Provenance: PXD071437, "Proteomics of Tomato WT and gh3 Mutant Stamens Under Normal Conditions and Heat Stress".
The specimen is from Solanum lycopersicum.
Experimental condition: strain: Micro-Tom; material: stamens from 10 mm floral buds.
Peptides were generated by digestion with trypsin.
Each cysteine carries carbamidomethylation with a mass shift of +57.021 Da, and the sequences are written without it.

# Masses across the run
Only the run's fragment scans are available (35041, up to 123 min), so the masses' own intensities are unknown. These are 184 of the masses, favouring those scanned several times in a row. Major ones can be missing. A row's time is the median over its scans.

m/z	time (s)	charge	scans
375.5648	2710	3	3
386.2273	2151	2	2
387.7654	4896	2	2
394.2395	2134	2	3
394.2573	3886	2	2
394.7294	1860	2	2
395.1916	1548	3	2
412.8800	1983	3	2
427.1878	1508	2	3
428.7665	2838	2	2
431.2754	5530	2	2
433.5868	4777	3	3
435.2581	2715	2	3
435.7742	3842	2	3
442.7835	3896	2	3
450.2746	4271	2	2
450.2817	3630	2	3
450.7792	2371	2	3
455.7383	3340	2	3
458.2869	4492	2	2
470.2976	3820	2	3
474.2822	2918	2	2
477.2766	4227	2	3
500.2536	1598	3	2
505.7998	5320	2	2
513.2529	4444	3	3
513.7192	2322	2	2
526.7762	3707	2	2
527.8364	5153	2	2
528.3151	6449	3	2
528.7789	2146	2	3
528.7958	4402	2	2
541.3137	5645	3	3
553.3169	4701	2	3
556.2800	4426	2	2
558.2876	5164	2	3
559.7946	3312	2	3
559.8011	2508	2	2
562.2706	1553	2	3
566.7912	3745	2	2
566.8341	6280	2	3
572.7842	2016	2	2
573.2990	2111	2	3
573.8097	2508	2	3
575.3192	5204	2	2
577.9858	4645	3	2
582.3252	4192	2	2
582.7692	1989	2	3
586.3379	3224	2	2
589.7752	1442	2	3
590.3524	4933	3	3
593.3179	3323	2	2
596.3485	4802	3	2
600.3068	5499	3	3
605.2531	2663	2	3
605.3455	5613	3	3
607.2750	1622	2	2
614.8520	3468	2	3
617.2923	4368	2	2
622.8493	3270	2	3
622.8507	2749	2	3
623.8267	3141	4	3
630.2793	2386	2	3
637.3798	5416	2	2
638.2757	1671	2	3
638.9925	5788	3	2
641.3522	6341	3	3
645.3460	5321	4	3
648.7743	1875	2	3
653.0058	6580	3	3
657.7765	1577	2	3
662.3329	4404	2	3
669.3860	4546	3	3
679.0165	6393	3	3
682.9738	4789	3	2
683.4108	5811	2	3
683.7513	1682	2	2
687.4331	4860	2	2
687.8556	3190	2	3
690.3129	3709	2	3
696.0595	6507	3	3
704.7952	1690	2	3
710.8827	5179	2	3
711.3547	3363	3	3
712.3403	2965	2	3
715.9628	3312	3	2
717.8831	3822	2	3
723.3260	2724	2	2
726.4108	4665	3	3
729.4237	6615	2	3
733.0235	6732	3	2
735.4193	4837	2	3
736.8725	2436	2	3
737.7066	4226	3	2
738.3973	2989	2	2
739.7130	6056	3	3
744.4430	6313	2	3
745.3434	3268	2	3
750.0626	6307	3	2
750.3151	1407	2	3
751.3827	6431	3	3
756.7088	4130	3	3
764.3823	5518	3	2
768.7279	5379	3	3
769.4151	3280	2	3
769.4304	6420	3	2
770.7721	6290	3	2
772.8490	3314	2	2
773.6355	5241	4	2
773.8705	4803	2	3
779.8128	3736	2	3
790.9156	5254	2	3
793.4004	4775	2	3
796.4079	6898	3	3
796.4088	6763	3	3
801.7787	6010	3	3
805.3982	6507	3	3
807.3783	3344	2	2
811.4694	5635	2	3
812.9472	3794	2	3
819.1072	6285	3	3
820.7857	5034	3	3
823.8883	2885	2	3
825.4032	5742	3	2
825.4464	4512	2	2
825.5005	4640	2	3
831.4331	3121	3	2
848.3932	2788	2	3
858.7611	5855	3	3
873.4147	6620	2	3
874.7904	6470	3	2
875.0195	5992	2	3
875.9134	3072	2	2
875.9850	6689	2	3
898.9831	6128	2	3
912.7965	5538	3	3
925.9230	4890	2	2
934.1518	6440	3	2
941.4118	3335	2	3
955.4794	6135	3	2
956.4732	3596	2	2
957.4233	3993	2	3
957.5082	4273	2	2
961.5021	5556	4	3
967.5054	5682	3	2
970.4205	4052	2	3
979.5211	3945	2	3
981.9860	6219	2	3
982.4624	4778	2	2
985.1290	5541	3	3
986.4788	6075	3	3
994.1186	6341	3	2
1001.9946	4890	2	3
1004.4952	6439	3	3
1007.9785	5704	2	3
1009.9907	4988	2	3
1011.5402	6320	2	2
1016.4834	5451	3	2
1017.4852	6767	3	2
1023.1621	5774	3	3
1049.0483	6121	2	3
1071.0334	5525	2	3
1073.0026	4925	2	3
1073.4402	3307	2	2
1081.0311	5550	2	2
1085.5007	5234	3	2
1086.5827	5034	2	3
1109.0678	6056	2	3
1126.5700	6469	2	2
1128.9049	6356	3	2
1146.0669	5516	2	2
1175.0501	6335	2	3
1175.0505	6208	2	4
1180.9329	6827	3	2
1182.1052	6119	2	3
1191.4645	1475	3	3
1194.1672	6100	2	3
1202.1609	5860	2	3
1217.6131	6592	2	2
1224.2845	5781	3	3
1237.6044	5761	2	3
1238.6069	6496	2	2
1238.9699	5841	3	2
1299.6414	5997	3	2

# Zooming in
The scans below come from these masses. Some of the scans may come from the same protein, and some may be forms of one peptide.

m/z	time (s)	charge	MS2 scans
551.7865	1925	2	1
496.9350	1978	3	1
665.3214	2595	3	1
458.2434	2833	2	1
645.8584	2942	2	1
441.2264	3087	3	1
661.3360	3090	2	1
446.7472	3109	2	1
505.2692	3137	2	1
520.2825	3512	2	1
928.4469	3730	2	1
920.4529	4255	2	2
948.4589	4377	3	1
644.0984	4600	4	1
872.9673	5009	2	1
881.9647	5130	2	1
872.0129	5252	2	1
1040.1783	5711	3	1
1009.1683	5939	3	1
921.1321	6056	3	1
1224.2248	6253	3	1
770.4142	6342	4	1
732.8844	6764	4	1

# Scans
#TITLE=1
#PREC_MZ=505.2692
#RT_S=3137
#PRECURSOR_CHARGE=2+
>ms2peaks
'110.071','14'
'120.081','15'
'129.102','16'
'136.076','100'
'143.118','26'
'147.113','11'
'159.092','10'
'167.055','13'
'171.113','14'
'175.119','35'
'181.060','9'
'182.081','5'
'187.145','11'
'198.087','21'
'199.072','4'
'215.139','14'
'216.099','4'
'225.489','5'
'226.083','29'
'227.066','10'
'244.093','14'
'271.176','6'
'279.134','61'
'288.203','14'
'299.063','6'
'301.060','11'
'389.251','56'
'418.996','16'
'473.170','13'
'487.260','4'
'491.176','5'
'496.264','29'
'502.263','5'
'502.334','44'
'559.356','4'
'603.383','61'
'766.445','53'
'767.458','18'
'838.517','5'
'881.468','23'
Best candidate: QDYTLTIR (almost certain)
Protein: Subtilisin-like protease (A0A3Q7JGF7)
Fragment annotation: 175.119: y1, 288.203: y2, 389.251: y3, 502.334: y4, 603.383: y5, 766.445: y6, 881.468: y7, 244.093: b2, 271.176: y2-NH3, 226.083: b2-H2O, 227.066: b2-NH3, 491.176: b4-NH3, 216.099: a2, 496.264: prec-H2O++, 187.145: internal TL-CO, 215.139: internal TL, 136.076: Imm-Y

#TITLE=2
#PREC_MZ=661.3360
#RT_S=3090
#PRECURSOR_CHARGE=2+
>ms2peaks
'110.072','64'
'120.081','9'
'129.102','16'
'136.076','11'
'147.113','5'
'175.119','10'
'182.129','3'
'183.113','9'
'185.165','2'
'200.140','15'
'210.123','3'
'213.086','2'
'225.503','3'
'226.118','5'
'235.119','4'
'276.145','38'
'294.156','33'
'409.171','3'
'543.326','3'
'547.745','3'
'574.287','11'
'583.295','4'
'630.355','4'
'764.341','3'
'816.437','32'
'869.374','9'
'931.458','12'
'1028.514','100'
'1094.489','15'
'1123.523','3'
Best candidate: GVHPDWSPSAIR (almost certain)
Protein: Subtilisin-like protease (A0A3Q7JGF7)
Fragment annotation: 175.119: y1, 543.326: y5, 630.355: y6, 816.437: y7, 931.458: y8, 1028.514: y9, 583.295: y10++, 294.156: b3, 574.287: b11++, 276.145: b3-H2O, 129.102: a2, 213.086: internal PD, 235.119: internal HP, 110.072: Imm-H

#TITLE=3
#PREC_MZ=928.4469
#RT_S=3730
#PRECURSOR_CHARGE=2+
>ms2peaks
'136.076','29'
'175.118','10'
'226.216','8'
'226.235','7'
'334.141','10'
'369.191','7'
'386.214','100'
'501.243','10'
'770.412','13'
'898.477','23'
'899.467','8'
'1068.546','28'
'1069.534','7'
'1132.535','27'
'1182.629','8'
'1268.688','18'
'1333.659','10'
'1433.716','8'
Best candidate: TSYATSLSM[Oxidation]GAGLVDPNR (highly likely)
Protein: Subtilisin-like protease (A0A3Q7JGF7)
Fragment annotation: 175.118: y1, 386.214: y3, 501.243: y4, 770.412: y7, 898.477: y9, 1132.535: y11, 1433.716: y14, 369.191: y3-NH3, 1068.546: y11-CH4SO, 334.141: b3-H2O, 136.076: Imm-Y

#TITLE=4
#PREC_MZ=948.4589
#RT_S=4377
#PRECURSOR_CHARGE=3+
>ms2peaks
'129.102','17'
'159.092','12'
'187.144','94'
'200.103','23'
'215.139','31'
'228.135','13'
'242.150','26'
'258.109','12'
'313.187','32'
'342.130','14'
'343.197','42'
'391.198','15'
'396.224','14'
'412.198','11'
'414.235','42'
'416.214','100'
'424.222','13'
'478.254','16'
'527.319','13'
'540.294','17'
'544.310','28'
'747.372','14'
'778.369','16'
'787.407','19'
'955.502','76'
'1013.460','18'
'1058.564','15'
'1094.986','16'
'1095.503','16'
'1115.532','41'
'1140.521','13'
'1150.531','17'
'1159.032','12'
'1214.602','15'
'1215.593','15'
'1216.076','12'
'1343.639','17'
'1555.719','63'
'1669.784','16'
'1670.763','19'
Best candidate: TLQALQYVQENPDEVCPAGWKPGDK (almost certain)
Protein: thioredoxin-dependent peroxiredoxin (2-CP2, A0A3Q7E9H0)
Fragment annotation: 416.214: y4, 544.310: y5, 787.407: y7, 955.502: y9, 478.254: y9++, 1115.532: y10, 1214.602: y11, 1343.639: y12, 1555.719: y14, 778.369: y14++, 1669.784: y15, 1013.460: y18++, 1159.032: y20++, 215.139: b2, 343.197: b3, 414.235: b4, 527.319: b5, 129.102: y1-H2O, 1150.531: y20-NH3++, 396.224: b4-H2O, 187.144: a2, 200.103: internal QA, 228.135: internal VQ, 242.150: internal LQ, 258.109: internal QE, 313.187: internal LQA, 342.130: internal PDE, 391.198: internal QYV, 412.198: internal PAGW, 540.294: internal PAGWK, 159.092: Imm-W

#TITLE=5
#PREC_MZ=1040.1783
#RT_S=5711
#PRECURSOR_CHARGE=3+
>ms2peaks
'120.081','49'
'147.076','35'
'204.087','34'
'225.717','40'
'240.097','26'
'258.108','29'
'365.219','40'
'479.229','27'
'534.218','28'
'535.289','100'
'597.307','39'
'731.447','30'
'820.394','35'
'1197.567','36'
Best candidate: none found

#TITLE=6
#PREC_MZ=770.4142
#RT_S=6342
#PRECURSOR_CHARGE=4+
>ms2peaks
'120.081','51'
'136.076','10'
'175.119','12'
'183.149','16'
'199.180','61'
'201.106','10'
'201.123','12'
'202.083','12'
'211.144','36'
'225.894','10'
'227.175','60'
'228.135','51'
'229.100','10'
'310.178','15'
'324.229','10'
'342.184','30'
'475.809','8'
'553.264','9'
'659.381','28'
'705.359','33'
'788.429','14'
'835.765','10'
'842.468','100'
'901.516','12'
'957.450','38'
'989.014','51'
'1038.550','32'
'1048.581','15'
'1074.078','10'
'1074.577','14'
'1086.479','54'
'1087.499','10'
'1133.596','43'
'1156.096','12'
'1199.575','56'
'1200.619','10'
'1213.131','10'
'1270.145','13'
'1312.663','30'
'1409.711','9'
Best candidate: LLISNLDYAVSNEDIKELFLEAGDIKR (highly likely)
Protein: RRM domain-containing protein (LOC101262878, A0A3Q7IN09)
Fragment annotation: 175.119: y1, 659.381: y6, 788.429: y7, 901.516: y8, 1048.581: y9, 989.014: y17++, 1038.550: y18++, 1074.078: y19++, 1213.131: y21++, 227.175: b2, 199.180: a2, 120.081: Imm-F, 136.076: Imm-Y, 1074.577: y19++ isotope

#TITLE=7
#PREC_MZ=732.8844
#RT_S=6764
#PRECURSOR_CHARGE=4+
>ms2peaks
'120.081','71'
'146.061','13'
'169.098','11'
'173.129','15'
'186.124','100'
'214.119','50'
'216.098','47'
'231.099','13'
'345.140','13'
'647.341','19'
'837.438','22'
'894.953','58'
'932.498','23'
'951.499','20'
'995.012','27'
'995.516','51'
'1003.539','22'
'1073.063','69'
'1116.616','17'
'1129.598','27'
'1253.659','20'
Best candidate: NVNTEILGVSIDSVFSHLAWVQTDRK (highly likely)
Protein: thioredoxin-dependent peroxiredoxin (2-CP2, A0A3Q7E9H0)
Fragment annotation: 647.341: y5, 932.498: y7, 1003.539: y8, 1116.616: y9, 1253.659: y10, 837.438: y14++, 894.953: y15++, 951.499: y16++, 995.012: y17++, 1073.063: y19++, 1129.598: y20++, 214.119: b2, 186.124: a2, 216.098: internal NT, 231.099: internal TE, 345.140: internal NTE, 120.081: Imm-F, 995.516: y17++ isotope

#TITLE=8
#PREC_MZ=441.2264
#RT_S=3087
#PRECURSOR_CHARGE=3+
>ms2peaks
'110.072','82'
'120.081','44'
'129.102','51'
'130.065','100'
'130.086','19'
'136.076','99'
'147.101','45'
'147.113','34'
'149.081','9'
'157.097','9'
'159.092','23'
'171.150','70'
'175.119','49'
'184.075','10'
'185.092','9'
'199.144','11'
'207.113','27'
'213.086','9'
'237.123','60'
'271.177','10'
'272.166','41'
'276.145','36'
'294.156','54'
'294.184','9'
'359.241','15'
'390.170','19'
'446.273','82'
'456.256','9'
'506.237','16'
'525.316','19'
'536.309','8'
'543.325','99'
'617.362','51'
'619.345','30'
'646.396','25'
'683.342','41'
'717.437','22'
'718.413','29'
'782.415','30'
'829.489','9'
The same neutral mass as scan 2, at another charge and at about the same time. Shared peaks include scan 2's b3, y1 and y5.
Best candidate: GVHPDWSPSAIR (almost certain)
Protein: Subtilisin-like protease (A0A3Q7JGF7)
Fragment annotation: 175.119: y1, 359.241: y3, 446.273: y4, 543.325: y5, 272.166: y5++, 157.097: b2, 294.156: b3, 506.237: b5, 271.177: y2-NH3, 525.316: y5-H2O, 276.145: b3-H2O, 129.102: a2, 185.092: internal SP, 213.086: internal PD, 110.072: Imm-H, 159.092: Imm-W

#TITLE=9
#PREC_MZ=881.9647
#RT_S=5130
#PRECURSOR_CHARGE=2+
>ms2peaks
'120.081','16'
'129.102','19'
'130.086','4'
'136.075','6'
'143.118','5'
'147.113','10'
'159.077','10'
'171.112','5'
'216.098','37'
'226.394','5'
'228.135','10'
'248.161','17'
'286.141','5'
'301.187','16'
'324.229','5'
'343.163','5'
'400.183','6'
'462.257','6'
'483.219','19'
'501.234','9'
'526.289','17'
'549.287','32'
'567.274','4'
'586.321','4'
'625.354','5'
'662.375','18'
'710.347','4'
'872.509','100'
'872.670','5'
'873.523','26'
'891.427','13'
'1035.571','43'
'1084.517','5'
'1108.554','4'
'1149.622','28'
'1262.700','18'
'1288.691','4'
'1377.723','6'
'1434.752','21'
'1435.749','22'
Best candidate: TGGLGDLNYPLISDVTK (almost certain)
Protein: thioredoxin-dependent peroxiredoxin (2-CP2, A0A3Q7E9H0)
Fragment annotation: 147.113: y1, 248.161: y2, 462.257: y4, 549.287: y5, 662.375: y6, 872.509: y8, 1035.571: y9, 1149.622: y10, 1262.700: y11, 1377.723: y12, 1434.752: y13, 159.077: b2, 216.098: b3, 501.234: b6, 891.427: b9, 129.102: y1-H2O, 130.086: y1-NH3, 483.219: b6-H2O, 710.347: b8-H2O, 1084.517: b11-NH3, 143.118: internal GL-CO, 171.112: internal GL, 228.135: internal LN, 286.141: internal LGD, 324.229: internal PLI, 343.163: internal DLN, 400.183: internal GDLN, 526.289: internal PLISD, 625.354: internal PLISDV, 136.075: Imm-Y, 1435.749: y13 isotope

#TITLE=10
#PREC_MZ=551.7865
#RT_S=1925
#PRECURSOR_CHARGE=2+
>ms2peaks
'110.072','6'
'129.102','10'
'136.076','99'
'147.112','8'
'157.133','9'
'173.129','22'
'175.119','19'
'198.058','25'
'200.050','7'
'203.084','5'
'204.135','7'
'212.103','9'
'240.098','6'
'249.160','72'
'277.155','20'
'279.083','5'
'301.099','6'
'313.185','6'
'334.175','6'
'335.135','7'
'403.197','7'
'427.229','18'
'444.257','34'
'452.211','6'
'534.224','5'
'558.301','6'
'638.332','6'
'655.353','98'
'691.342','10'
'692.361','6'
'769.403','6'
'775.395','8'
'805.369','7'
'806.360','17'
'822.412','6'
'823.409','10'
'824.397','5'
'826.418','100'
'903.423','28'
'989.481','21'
Best candidate: LYGNPNPATR (almost certain)
Protein: RRM domain-containing protein (LOC101262878, A0A3Q7IN09)
Fragment annotation: 175.119: y1, 444.257: y4, 558.301: y5, 655.353: y6, 769.403: y7, 826.418: y8, 989.481: y9, 277.155: b2, 334.175: b3, 427.229: y4-NH3, 638.332: y6-NH3, 249.160: a2, 212.103: internal NP, 335.135: internal YGN, 136.076: Imm-Y

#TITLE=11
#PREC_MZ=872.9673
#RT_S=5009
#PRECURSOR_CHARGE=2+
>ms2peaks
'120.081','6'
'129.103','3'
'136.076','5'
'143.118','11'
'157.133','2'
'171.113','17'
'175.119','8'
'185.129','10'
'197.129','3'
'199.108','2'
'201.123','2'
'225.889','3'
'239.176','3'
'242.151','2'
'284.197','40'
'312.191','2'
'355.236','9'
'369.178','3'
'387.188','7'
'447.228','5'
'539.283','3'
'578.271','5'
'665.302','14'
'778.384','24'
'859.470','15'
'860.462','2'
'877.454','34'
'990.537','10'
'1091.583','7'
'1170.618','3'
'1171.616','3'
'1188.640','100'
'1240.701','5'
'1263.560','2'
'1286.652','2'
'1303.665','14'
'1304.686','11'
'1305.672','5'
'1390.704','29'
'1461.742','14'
Best candidate: GLLASDPTIVLSMNSAR (almost certain)
Protein: Subtilisin-like protease (A0A3Q7JGF7)
Fragment annotation: 175.119: y1, 447.228: y4, 578.271: y5, 665.302: y6, 778.384: y7, 877.454: y8, 990.537: y9, 1091.583: y10, 1188.640: y11, 1303.665: y12, 1390.704: y13, 1461.742: y14, 171.113: b2, 284.197: b3, 355.236: b4, 1170.618: y11-H2O, 1171.616: y11-NH3, 1286.652: y12-NH3, 539.283: b6-H2O, 143.118: a2, 157.133: internal LA-CO, 185.129: internal LA, 199.108: internal PT, 201.123: internal LS, 312.191: internal PTI, 387.188: internal LASD

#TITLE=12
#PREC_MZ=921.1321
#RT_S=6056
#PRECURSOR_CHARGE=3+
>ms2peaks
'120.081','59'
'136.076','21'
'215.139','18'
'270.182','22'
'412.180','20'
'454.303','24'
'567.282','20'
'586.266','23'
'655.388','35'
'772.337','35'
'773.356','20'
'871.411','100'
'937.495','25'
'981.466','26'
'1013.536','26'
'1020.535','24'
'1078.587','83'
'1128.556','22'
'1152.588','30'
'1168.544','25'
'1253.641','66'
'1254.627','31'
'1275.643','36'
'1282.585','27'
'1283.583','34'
Best candidate: not identified

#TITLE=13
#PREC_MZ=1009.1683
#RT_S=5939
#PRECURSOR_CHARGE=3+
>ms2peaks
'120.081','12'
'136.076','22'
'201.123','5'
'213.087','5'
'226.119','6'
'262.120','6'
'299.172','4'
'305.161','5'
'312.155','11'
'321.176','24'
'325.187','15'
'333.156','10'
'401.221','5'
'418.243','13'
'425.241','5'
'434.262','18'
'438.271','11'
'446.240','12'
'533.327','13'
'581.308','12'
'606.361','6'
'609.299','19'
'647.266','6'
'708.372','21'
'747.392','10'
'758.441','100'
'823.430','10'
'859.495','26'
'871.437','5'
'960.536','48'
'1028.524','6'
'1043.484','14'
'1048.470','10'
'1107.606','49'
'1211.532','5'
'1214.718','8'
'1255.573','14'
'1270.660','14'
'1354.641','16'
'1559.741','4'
Best candidate: FGGALYVYGDPDVLSSNYFTTPGAVISSK (almost certain)
Protein: Subtilisin-like protease (A0A3Q7JGF7)
Fragment annotation: 321.176: y3, 434.262: y4, 533.327: y5, 758.441: y8, 859.495: y9, 960.536: y10, 1107.606: y11, 1270.660: y12, 262.120: b3, 333.156: b4, 446.240: b5, 609.299: b6, 708.372: b7, 871.437: b8, 1043.484: b10, 1255.573: b12, 1354.641: b13, 305.161: a4, 418.243: a5, 581.308: a6, 201.123: internal LS, 213.087: internal DP, 226.119: internal PGA, 299.172: internal GGAL, 312.155: internal PDV, 325.187: internal PGAV, 425.241: internal PDVL, 438.271: internal PGAVI, 120.081: Imm-F, 136.076: Imm-Y

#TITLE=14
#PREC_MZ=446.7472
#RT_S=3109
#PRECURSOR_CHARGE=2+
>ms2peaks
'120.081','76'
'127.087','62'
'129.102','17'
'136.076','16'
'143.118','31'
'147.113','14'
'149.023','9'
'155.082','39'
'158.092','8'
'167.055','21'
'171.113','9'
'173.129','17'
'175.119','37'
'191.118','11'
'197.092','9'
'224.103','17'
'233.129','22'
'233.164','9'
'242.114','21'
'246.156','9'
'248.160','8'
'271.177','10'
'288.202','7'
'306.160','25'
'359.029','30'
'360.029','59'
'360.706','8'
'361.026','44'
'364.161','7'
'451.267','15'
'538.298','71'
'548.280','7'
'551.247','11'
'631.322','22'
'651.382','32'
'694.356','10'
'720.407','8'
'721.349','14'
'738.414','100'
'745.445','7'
Best candidate: GPSLSYLR (almost certain)
Protein: Subtilisin-like protease (A0A3Q7JGF7)
Fragment annotation: 175.119: y1, 288.202: y2, 451.267: y3, 538.298: y4, 651.382: y5, 738.414: y6, 155.082: b2, 242.114: b3, 158.092: y1-NH3, 271.177: y2-NH3, 720.407: y6-H2O, 360.706: y6-H2O++, 224.103: b3-H2O, 127.087: a2, 136.076: Imm-Y

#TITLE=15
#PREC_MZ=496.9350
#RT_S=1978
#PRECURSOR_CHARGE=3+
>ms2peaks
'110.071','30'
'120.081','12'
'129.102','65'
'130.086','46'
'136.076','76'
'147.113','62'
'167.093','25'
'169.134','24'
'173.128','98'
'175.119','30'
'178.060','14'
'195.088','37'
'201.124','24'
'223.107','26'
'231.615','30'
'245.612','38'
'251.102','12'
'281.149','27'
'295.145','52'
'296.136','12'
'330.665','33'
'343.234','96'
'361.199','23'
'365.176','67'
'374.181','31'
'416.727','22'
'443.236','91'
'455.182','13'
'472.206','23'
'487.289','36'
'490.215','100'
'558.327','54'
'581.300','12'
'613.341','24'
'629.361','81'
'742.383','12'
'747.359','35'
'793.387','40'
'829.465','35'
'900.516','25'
Best candidate: GHGTHVASIAAGSPVK (almost certain)
Protein: Subtilisin-like protease (A0A3Q7JGF7)
Fragment annotation: 147.113: y1, 343.234: y3, 487.289: y5, 558.327: y6, 629.361: y7, 900.516: y10, 195.088: b2, 490.215: b5, 245.612: b5++, 295.145: b6++, 330.665: b7++, 747.359: b8, 374.181: b8++, 129.102: y1-H2O, 130.086: y1-NH3, 472.206: b5-H2O, 365.176: b8-H2O++, 167.093: a2, 173.128: internal SI-CO, 201.124: internal SI, 296.136: internal HGT, 110.071: Imm-H

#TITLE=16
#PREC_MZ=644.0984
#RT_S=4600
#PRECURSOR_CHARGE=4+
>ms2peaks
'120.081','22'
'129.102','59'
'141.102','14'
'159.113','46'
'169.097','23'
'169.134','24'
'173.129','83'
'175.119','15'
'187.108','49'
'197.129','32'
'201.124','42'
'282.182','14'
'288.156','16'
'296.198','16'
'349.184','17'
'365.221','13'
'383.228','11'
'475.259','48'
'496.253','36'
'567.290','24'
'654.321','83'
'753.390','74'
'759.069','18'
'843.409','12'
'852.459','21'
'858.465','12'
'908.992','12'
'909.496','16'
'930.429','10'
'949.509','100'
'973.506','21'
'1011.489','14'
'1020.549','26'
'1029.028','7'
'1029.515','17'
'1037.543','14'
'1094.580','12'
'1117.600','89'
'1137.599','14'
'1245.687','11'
Best candidate: VSISLQETHFSVKPAPVVSAFSSR (almost certain)
Protein: Subtilisin-like protease (A0A3Q7JGF7)
Fragment annotation: 175.119: y1, 349.184: y3, 496.253: y4, 567.290: y5, 654.321: y6, 753.390: y7, 852.459: y8, 949.509: y9, 475.259: y9++, 1020.549: y10, 1117.600: y11, 1245.687: y12, 908.992: y17++, 973.506: y18++, 1037.543: y19++, 1137.599: y21++, 187.108: b2, 858.465: b8, 1029.028: y19-NH3++, 169.097: b2-H2O, 282.182: b3-H2O, 159.113: a2, 169.134: internal PV-CO, 173.129: internal SI-CO, 197.129: internal PV, 201.124: internal SI, 288.156: internal SIS, 296.198: internal PVV, 365.221: internal PAPV, 383.228: internal PVVS, 120.081: Imm-F, 909.496: y17++ isotope

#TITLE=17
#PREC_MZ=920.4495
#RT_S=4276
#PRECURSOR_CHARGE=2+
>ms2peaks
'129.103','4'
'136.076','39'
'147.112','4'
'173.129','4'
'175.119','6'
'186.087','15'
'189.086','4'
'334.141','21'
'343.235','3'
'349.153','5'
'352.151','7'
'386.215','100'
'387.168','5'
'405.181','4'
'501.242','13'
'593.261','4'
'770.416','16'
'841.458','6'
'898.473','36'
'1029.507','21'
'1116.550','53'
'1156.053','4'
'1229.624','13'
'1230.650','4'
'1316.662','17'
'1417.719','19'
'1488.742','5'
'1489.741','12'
Compared with scan 3, the neutral mass is about 15.99 Da lighter. Recurring here: that scan's y1, y3, y4, y7 and y9. Shifted by that mass: that scan's y11 to 1116.550, y14 to 1417.719.
Best candidate: TSYATSLSMGAGLVDPNR (almost certain)
Protein: Subtilisin-like protease (A0A3Q7JGF7)
Fragment annotation: 175.119: y1, 386.215: y3, 501.242: y4, 770.416: y7, 841.458: y8, 898.473: y9, 1029.507: y10, 1116.550: y11, 1229.624: y12, 1316.662: y13, 1417.719: y14, 1488.742: y15, 189.086: b2, 352.151: b3, 334.141: b3-H2O, 405.181: b4-H2O, 593.261: b6-H2O, 186.087: internal GAG, 136.076: Imm-Y

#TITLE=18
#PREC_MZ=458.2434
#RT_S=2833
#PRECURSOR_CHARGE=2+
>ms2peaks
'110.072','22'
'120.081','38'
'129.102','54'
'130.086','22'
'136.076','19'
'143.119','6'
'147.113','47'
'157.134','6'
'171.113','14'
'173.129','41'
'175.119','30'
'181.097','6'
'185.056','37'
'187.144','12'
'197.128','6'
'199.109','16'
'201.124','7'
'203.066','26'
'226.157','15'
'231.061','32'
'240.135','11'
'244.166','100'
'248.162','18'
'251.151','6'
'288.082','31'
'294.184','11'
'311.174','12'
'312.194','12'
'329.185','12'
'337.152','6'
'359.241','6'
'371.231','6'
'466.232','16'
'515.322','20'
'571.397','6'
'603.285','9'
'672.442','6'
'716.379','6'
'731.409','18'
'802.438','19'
Best candidate: DDGLSAIPK (almost certain)
Protein: Subtilisin-like protease (A0A3Q7JGF7)
Fragment annotation: 147.113: y1, 244.166: y2, 515.322: y5, 231.061: b2, 288.082: b3, 129.102: y1-H2O, 130.086: y1-NH3, 226.157: y2-H2O, 203.066: a2, 329.185: internal GLSA

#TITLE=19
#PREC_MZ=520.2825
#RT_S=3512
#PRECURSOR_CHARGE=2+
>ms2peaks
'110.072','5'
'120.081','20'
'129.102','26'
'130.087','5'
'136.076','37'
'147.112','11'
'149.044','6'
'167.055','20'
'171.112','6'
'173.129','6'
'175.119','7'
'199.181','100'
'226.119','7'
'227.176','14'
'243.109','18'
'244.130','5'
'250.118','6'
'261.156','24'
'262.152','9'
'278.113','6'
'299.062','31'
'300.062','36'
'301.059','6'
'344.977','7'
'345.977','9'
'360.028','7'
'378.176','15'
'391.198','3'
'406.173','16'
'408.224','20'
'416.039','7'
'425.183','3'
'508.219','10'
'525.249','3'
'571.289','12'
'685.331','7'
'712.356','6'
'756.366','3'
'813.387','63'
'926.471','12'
Best candidate: LIGANYFNK (highly likely); else IIGANYFNK (less likely)
Protein: Subtilisin-like protease (A0A3Q7JGF7)
Fragment annotation under the best match: 147.112: y1, 261.156: y2, 408.224: y3, 571.289: y4, 685.331: y5, 756.366: y6, 813.387: y7, 926.471: y8, 227.176: b2, 129.102: y1-H2O, 130.087: y1-NH3, 244.130: y2-NH3, 391.198: y3-NH3, 199.181: a2, 171.112: internal IG, 243.109: internal GAN, 250.118: internal NY-CO, 278.113: internal NY, 406.173: internal GANY, 425.183: internal NYF, 120.081: Imm-F, 136.076: Imm-Y

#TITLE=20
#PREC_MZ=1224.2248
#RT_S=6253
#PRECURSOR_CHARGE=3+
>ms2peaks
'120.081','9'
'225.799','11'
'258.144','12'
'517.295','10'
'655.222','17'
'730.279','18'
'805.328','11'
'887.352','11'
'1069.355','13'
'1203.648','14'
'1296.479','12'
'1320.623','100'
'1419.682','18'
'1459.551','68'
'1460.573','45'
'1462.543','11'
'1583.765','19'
Best candidate: HNCENPSDDINYPSFIALYVPNGDYAWLEQK as its M+1 isotope (about even)
Protein: Subtilisin-like protease (A0A3Q7JGF7), if the peptide is right
Fragment annotation: 517.295: y4, 1320.623: y11, 1419.682: y12, 655.222: b5, 1069.355: b9, 1296.479: b11, 1459.551: b12, 730.279: b12++, 258.144: y2-NH3, 887.352: b15-NH3++, 120.081: Imm-F

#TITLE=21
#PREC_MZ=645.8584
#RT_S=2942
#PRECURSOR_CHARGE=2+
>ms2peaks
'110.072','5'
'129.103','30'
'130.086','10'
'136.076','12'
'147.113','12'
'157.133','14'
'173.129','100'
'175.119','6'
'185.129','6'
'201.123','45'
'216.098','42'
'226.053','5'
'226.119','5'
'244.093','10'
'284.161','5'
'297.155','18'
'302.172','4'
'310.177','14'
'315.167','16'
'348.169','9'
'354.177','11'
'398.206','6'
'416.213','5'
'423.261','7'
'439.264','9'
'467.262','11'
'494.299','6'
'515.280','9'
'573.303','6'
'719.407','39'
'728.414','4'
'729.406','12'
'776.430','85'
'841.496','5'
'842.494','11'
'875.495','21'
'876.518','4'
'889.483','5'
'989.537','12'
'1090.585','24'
Best candidate: TVTNVGPGAAIYK (almost certain)
Protein: Subtilisin-like protease (A0A3Q7JGF7)
Fragment annotation: 147.113: y1, 310.177: y2, 423.261: y3, 494.299: y4, 719.407: y7, 776.430: y8, 875.495: y9, 989.537: y10, 1090.585: y11, 201.123: b2, 302.172: b3, 416.213: b4, 515.280: b5, 129.103: y1-H2O, 130.086: y1-NH3, 284.161: b3-H2O, 398.206: b4-H2O, 173.129: a2, 157.133: internal AI-CO, 185.129: internal AI, 216.098: internal TN, 226.119: internal PGA, 297.155: internal PGAA, 315.167: internal VTN, 573.303: internal PGAAIY, 136.076: Imm-Y

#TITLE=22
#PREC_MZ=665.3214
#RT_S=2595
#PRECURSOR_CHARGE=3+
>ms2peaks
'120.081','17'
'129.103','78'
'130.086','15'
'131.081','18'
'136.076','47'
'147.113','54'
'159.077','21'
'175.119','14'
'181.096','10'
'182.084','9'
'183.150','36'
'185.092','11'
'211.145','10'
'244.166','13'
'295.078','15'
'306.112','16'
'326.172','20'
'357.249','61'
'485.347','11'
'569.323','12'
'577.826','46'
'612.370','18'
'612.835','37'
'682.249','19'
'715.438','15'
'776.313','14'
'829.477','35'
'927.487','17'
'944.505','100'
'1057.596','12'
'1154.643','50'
Best candidate: SAM[Oxidation]M[Oxidation]TTANPLDNTEKPIK (almost certain)
Protein: Subtilisin-like protease (A0A3Q7JGF7)
Fragment annotation: 147.113: y1, 357.249: y3, 485.347: y4, 715.438: y6, 829.477: y7, 944.505: y8, 1057.596: y9, 1154.643: y10, 577.826: y10++, 159.077: b2, 306.112: b3, 129.103: y1-H2O, 130.086: y1-NH3, 927.487: y8-NH3, 131.081: a2, 183.150: internal PL-CO, 211.145: internal PL, 295.078: internal M[Oxidation]M[Oxidation], 326.172: internal PLD

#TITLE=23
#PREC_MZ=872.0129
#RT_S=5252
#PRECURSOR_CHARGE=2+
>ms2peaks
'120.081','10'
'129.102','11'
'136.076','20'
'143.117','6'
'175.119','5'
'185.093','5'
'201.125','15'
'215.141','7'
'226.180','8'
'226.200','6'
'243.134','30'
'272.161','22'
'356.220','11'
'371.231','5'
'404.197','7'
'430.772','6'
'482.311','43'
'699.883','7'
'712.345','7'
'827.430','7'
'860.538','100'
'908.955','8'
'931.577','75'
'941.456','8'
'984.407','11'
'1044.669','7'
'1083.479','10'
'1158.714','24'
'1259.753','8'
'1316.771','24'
Best candidate: IELAGTNIAPPALPPIR (almost certain)
Protein: RRM domain-containing protein (LOC101262878, A0A3Q7IN09)
Fragment annotation: 175.119: y1, 482.311: y4, 860.538: y8, 430.772: y8++, 931.577: y9, 1044.669: y10, 1158.714: y11, 1259.753: y12, 1316.771: y13, 243.134: b2, 356.220: b3, 215.141: a2

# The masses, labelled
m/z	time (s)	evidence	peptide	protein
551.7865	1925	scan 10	LYGNPNPATR	RRM domain-containing protein (A0A3Q7IN09)
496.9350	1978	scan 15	GHGTHVASIAAGSPVK	Subtilisin-like protease (A0A3Q7JGF7)
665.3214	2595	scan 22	SAM[Oxidation]M[Oxidation]TTANPLDNTEKPIK	Subtilisin-like protease (A0A3Q7JGF7)
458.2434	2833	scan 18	DDGLSAIPK	Subtilisin-like protease (A0A3Q7JGF7)
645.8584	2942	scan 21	TVTNVGPGAAIYK	Subtilisin-like protease (A0A3Q7JGF7)
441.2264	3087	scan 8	GVHPDWSPSAIR	Subtilisin-like protease (A0A3Q7JGF7)
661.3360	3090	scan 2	GVHPDWSPSAIR	Subtilisin-like protease (A0A3Q7JGF7)
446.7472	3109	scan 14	GPSLSYLR	Subtilisin-like protease (A0A3Q7JGF7)
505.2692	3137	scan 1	QDYTLTIR	Subtilisin-like protease (A0A3Q7JGF7)
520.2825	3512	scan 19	LIGANYFNK	Subtilisin-like protease (A0A3Q7JGF7)
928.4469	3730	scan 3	TSYATSLSM[Oxidation]GAGLVDPNR	Subtilisin-like protease (A0A3Q7JGF7)
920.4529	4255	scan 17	TSYATSLSMGAGLVDPNR	Subtilisin-like protease (A0A3Q7JGF7)
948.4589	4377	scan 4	TLQALQYVQENPDEVCPAGWKPGDK	2-CP2
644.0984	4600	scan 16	VSISLQETHFSVKPAPVVSAFSSR	Subtilisin-like protease (A0A3Q7JGF7)
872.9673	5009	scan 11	GLLASDPTIVLSMNSAR	Subtilisin-like protease (A0A3Q7JGF7)
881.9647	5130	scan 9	TGGLGDLNYPLISDVTK	2-CP2
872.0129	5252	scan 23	IELAGTNIAPPALPPIR	RRM domain-containing protein (A0A3Q7IN09)
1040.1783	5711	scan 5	unknown	-
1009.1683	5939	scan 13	FGGALYVYGDPDVLSSNYFTTPGAVISSK	Subtilisin-like protease (A0A3Q7JGF7)
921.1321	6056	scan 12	unknown	-
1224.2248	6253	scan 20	HNCENPSDDINYPSFIALYVPNGDYAWLEQK as its M+1 isotope (uncertain)	Subtilisin-like protease (A0A3Q7JGF7), if the peptide is right
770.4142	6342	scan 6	LLISNLDYAVSNEDIKELFLEAGDIKR	RRM domain-containing protein (A0A3Q7IN09)
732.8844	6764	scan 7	NVNTEILGVSIDSVFSHLAWVQTDRK	2-CP2

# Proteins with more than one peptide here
- Scans 1, 2, 3, 8, 11, 13, 14, 15, 16, 17, 18, 19, 21 and 22: 12 peptides of Subtilisin-like protease (A0A3Q7JGF7). These scans cover residues 121-129, 150-175, 179-194, 388-416, 433-464, 522-551, 558-575, 648-660 and 687-694 of its 736 residues. Scan 20 may belong here too.
- Scans 4, 7 and 9: 3 peptides of thioredoxin-dependent peroxiredoxin (2-CP2, A0A3Q7E9H0). These scans cover residues 136-178 and 227-251 of its 267 residues.
- Scans 6, 10 and 23: 3 peptides of RRM domain-containing protein (LOC101262878, A0A3Q7IN09). These scans cover residues 87-113, 157-173 and 176-185 of its 239 residues.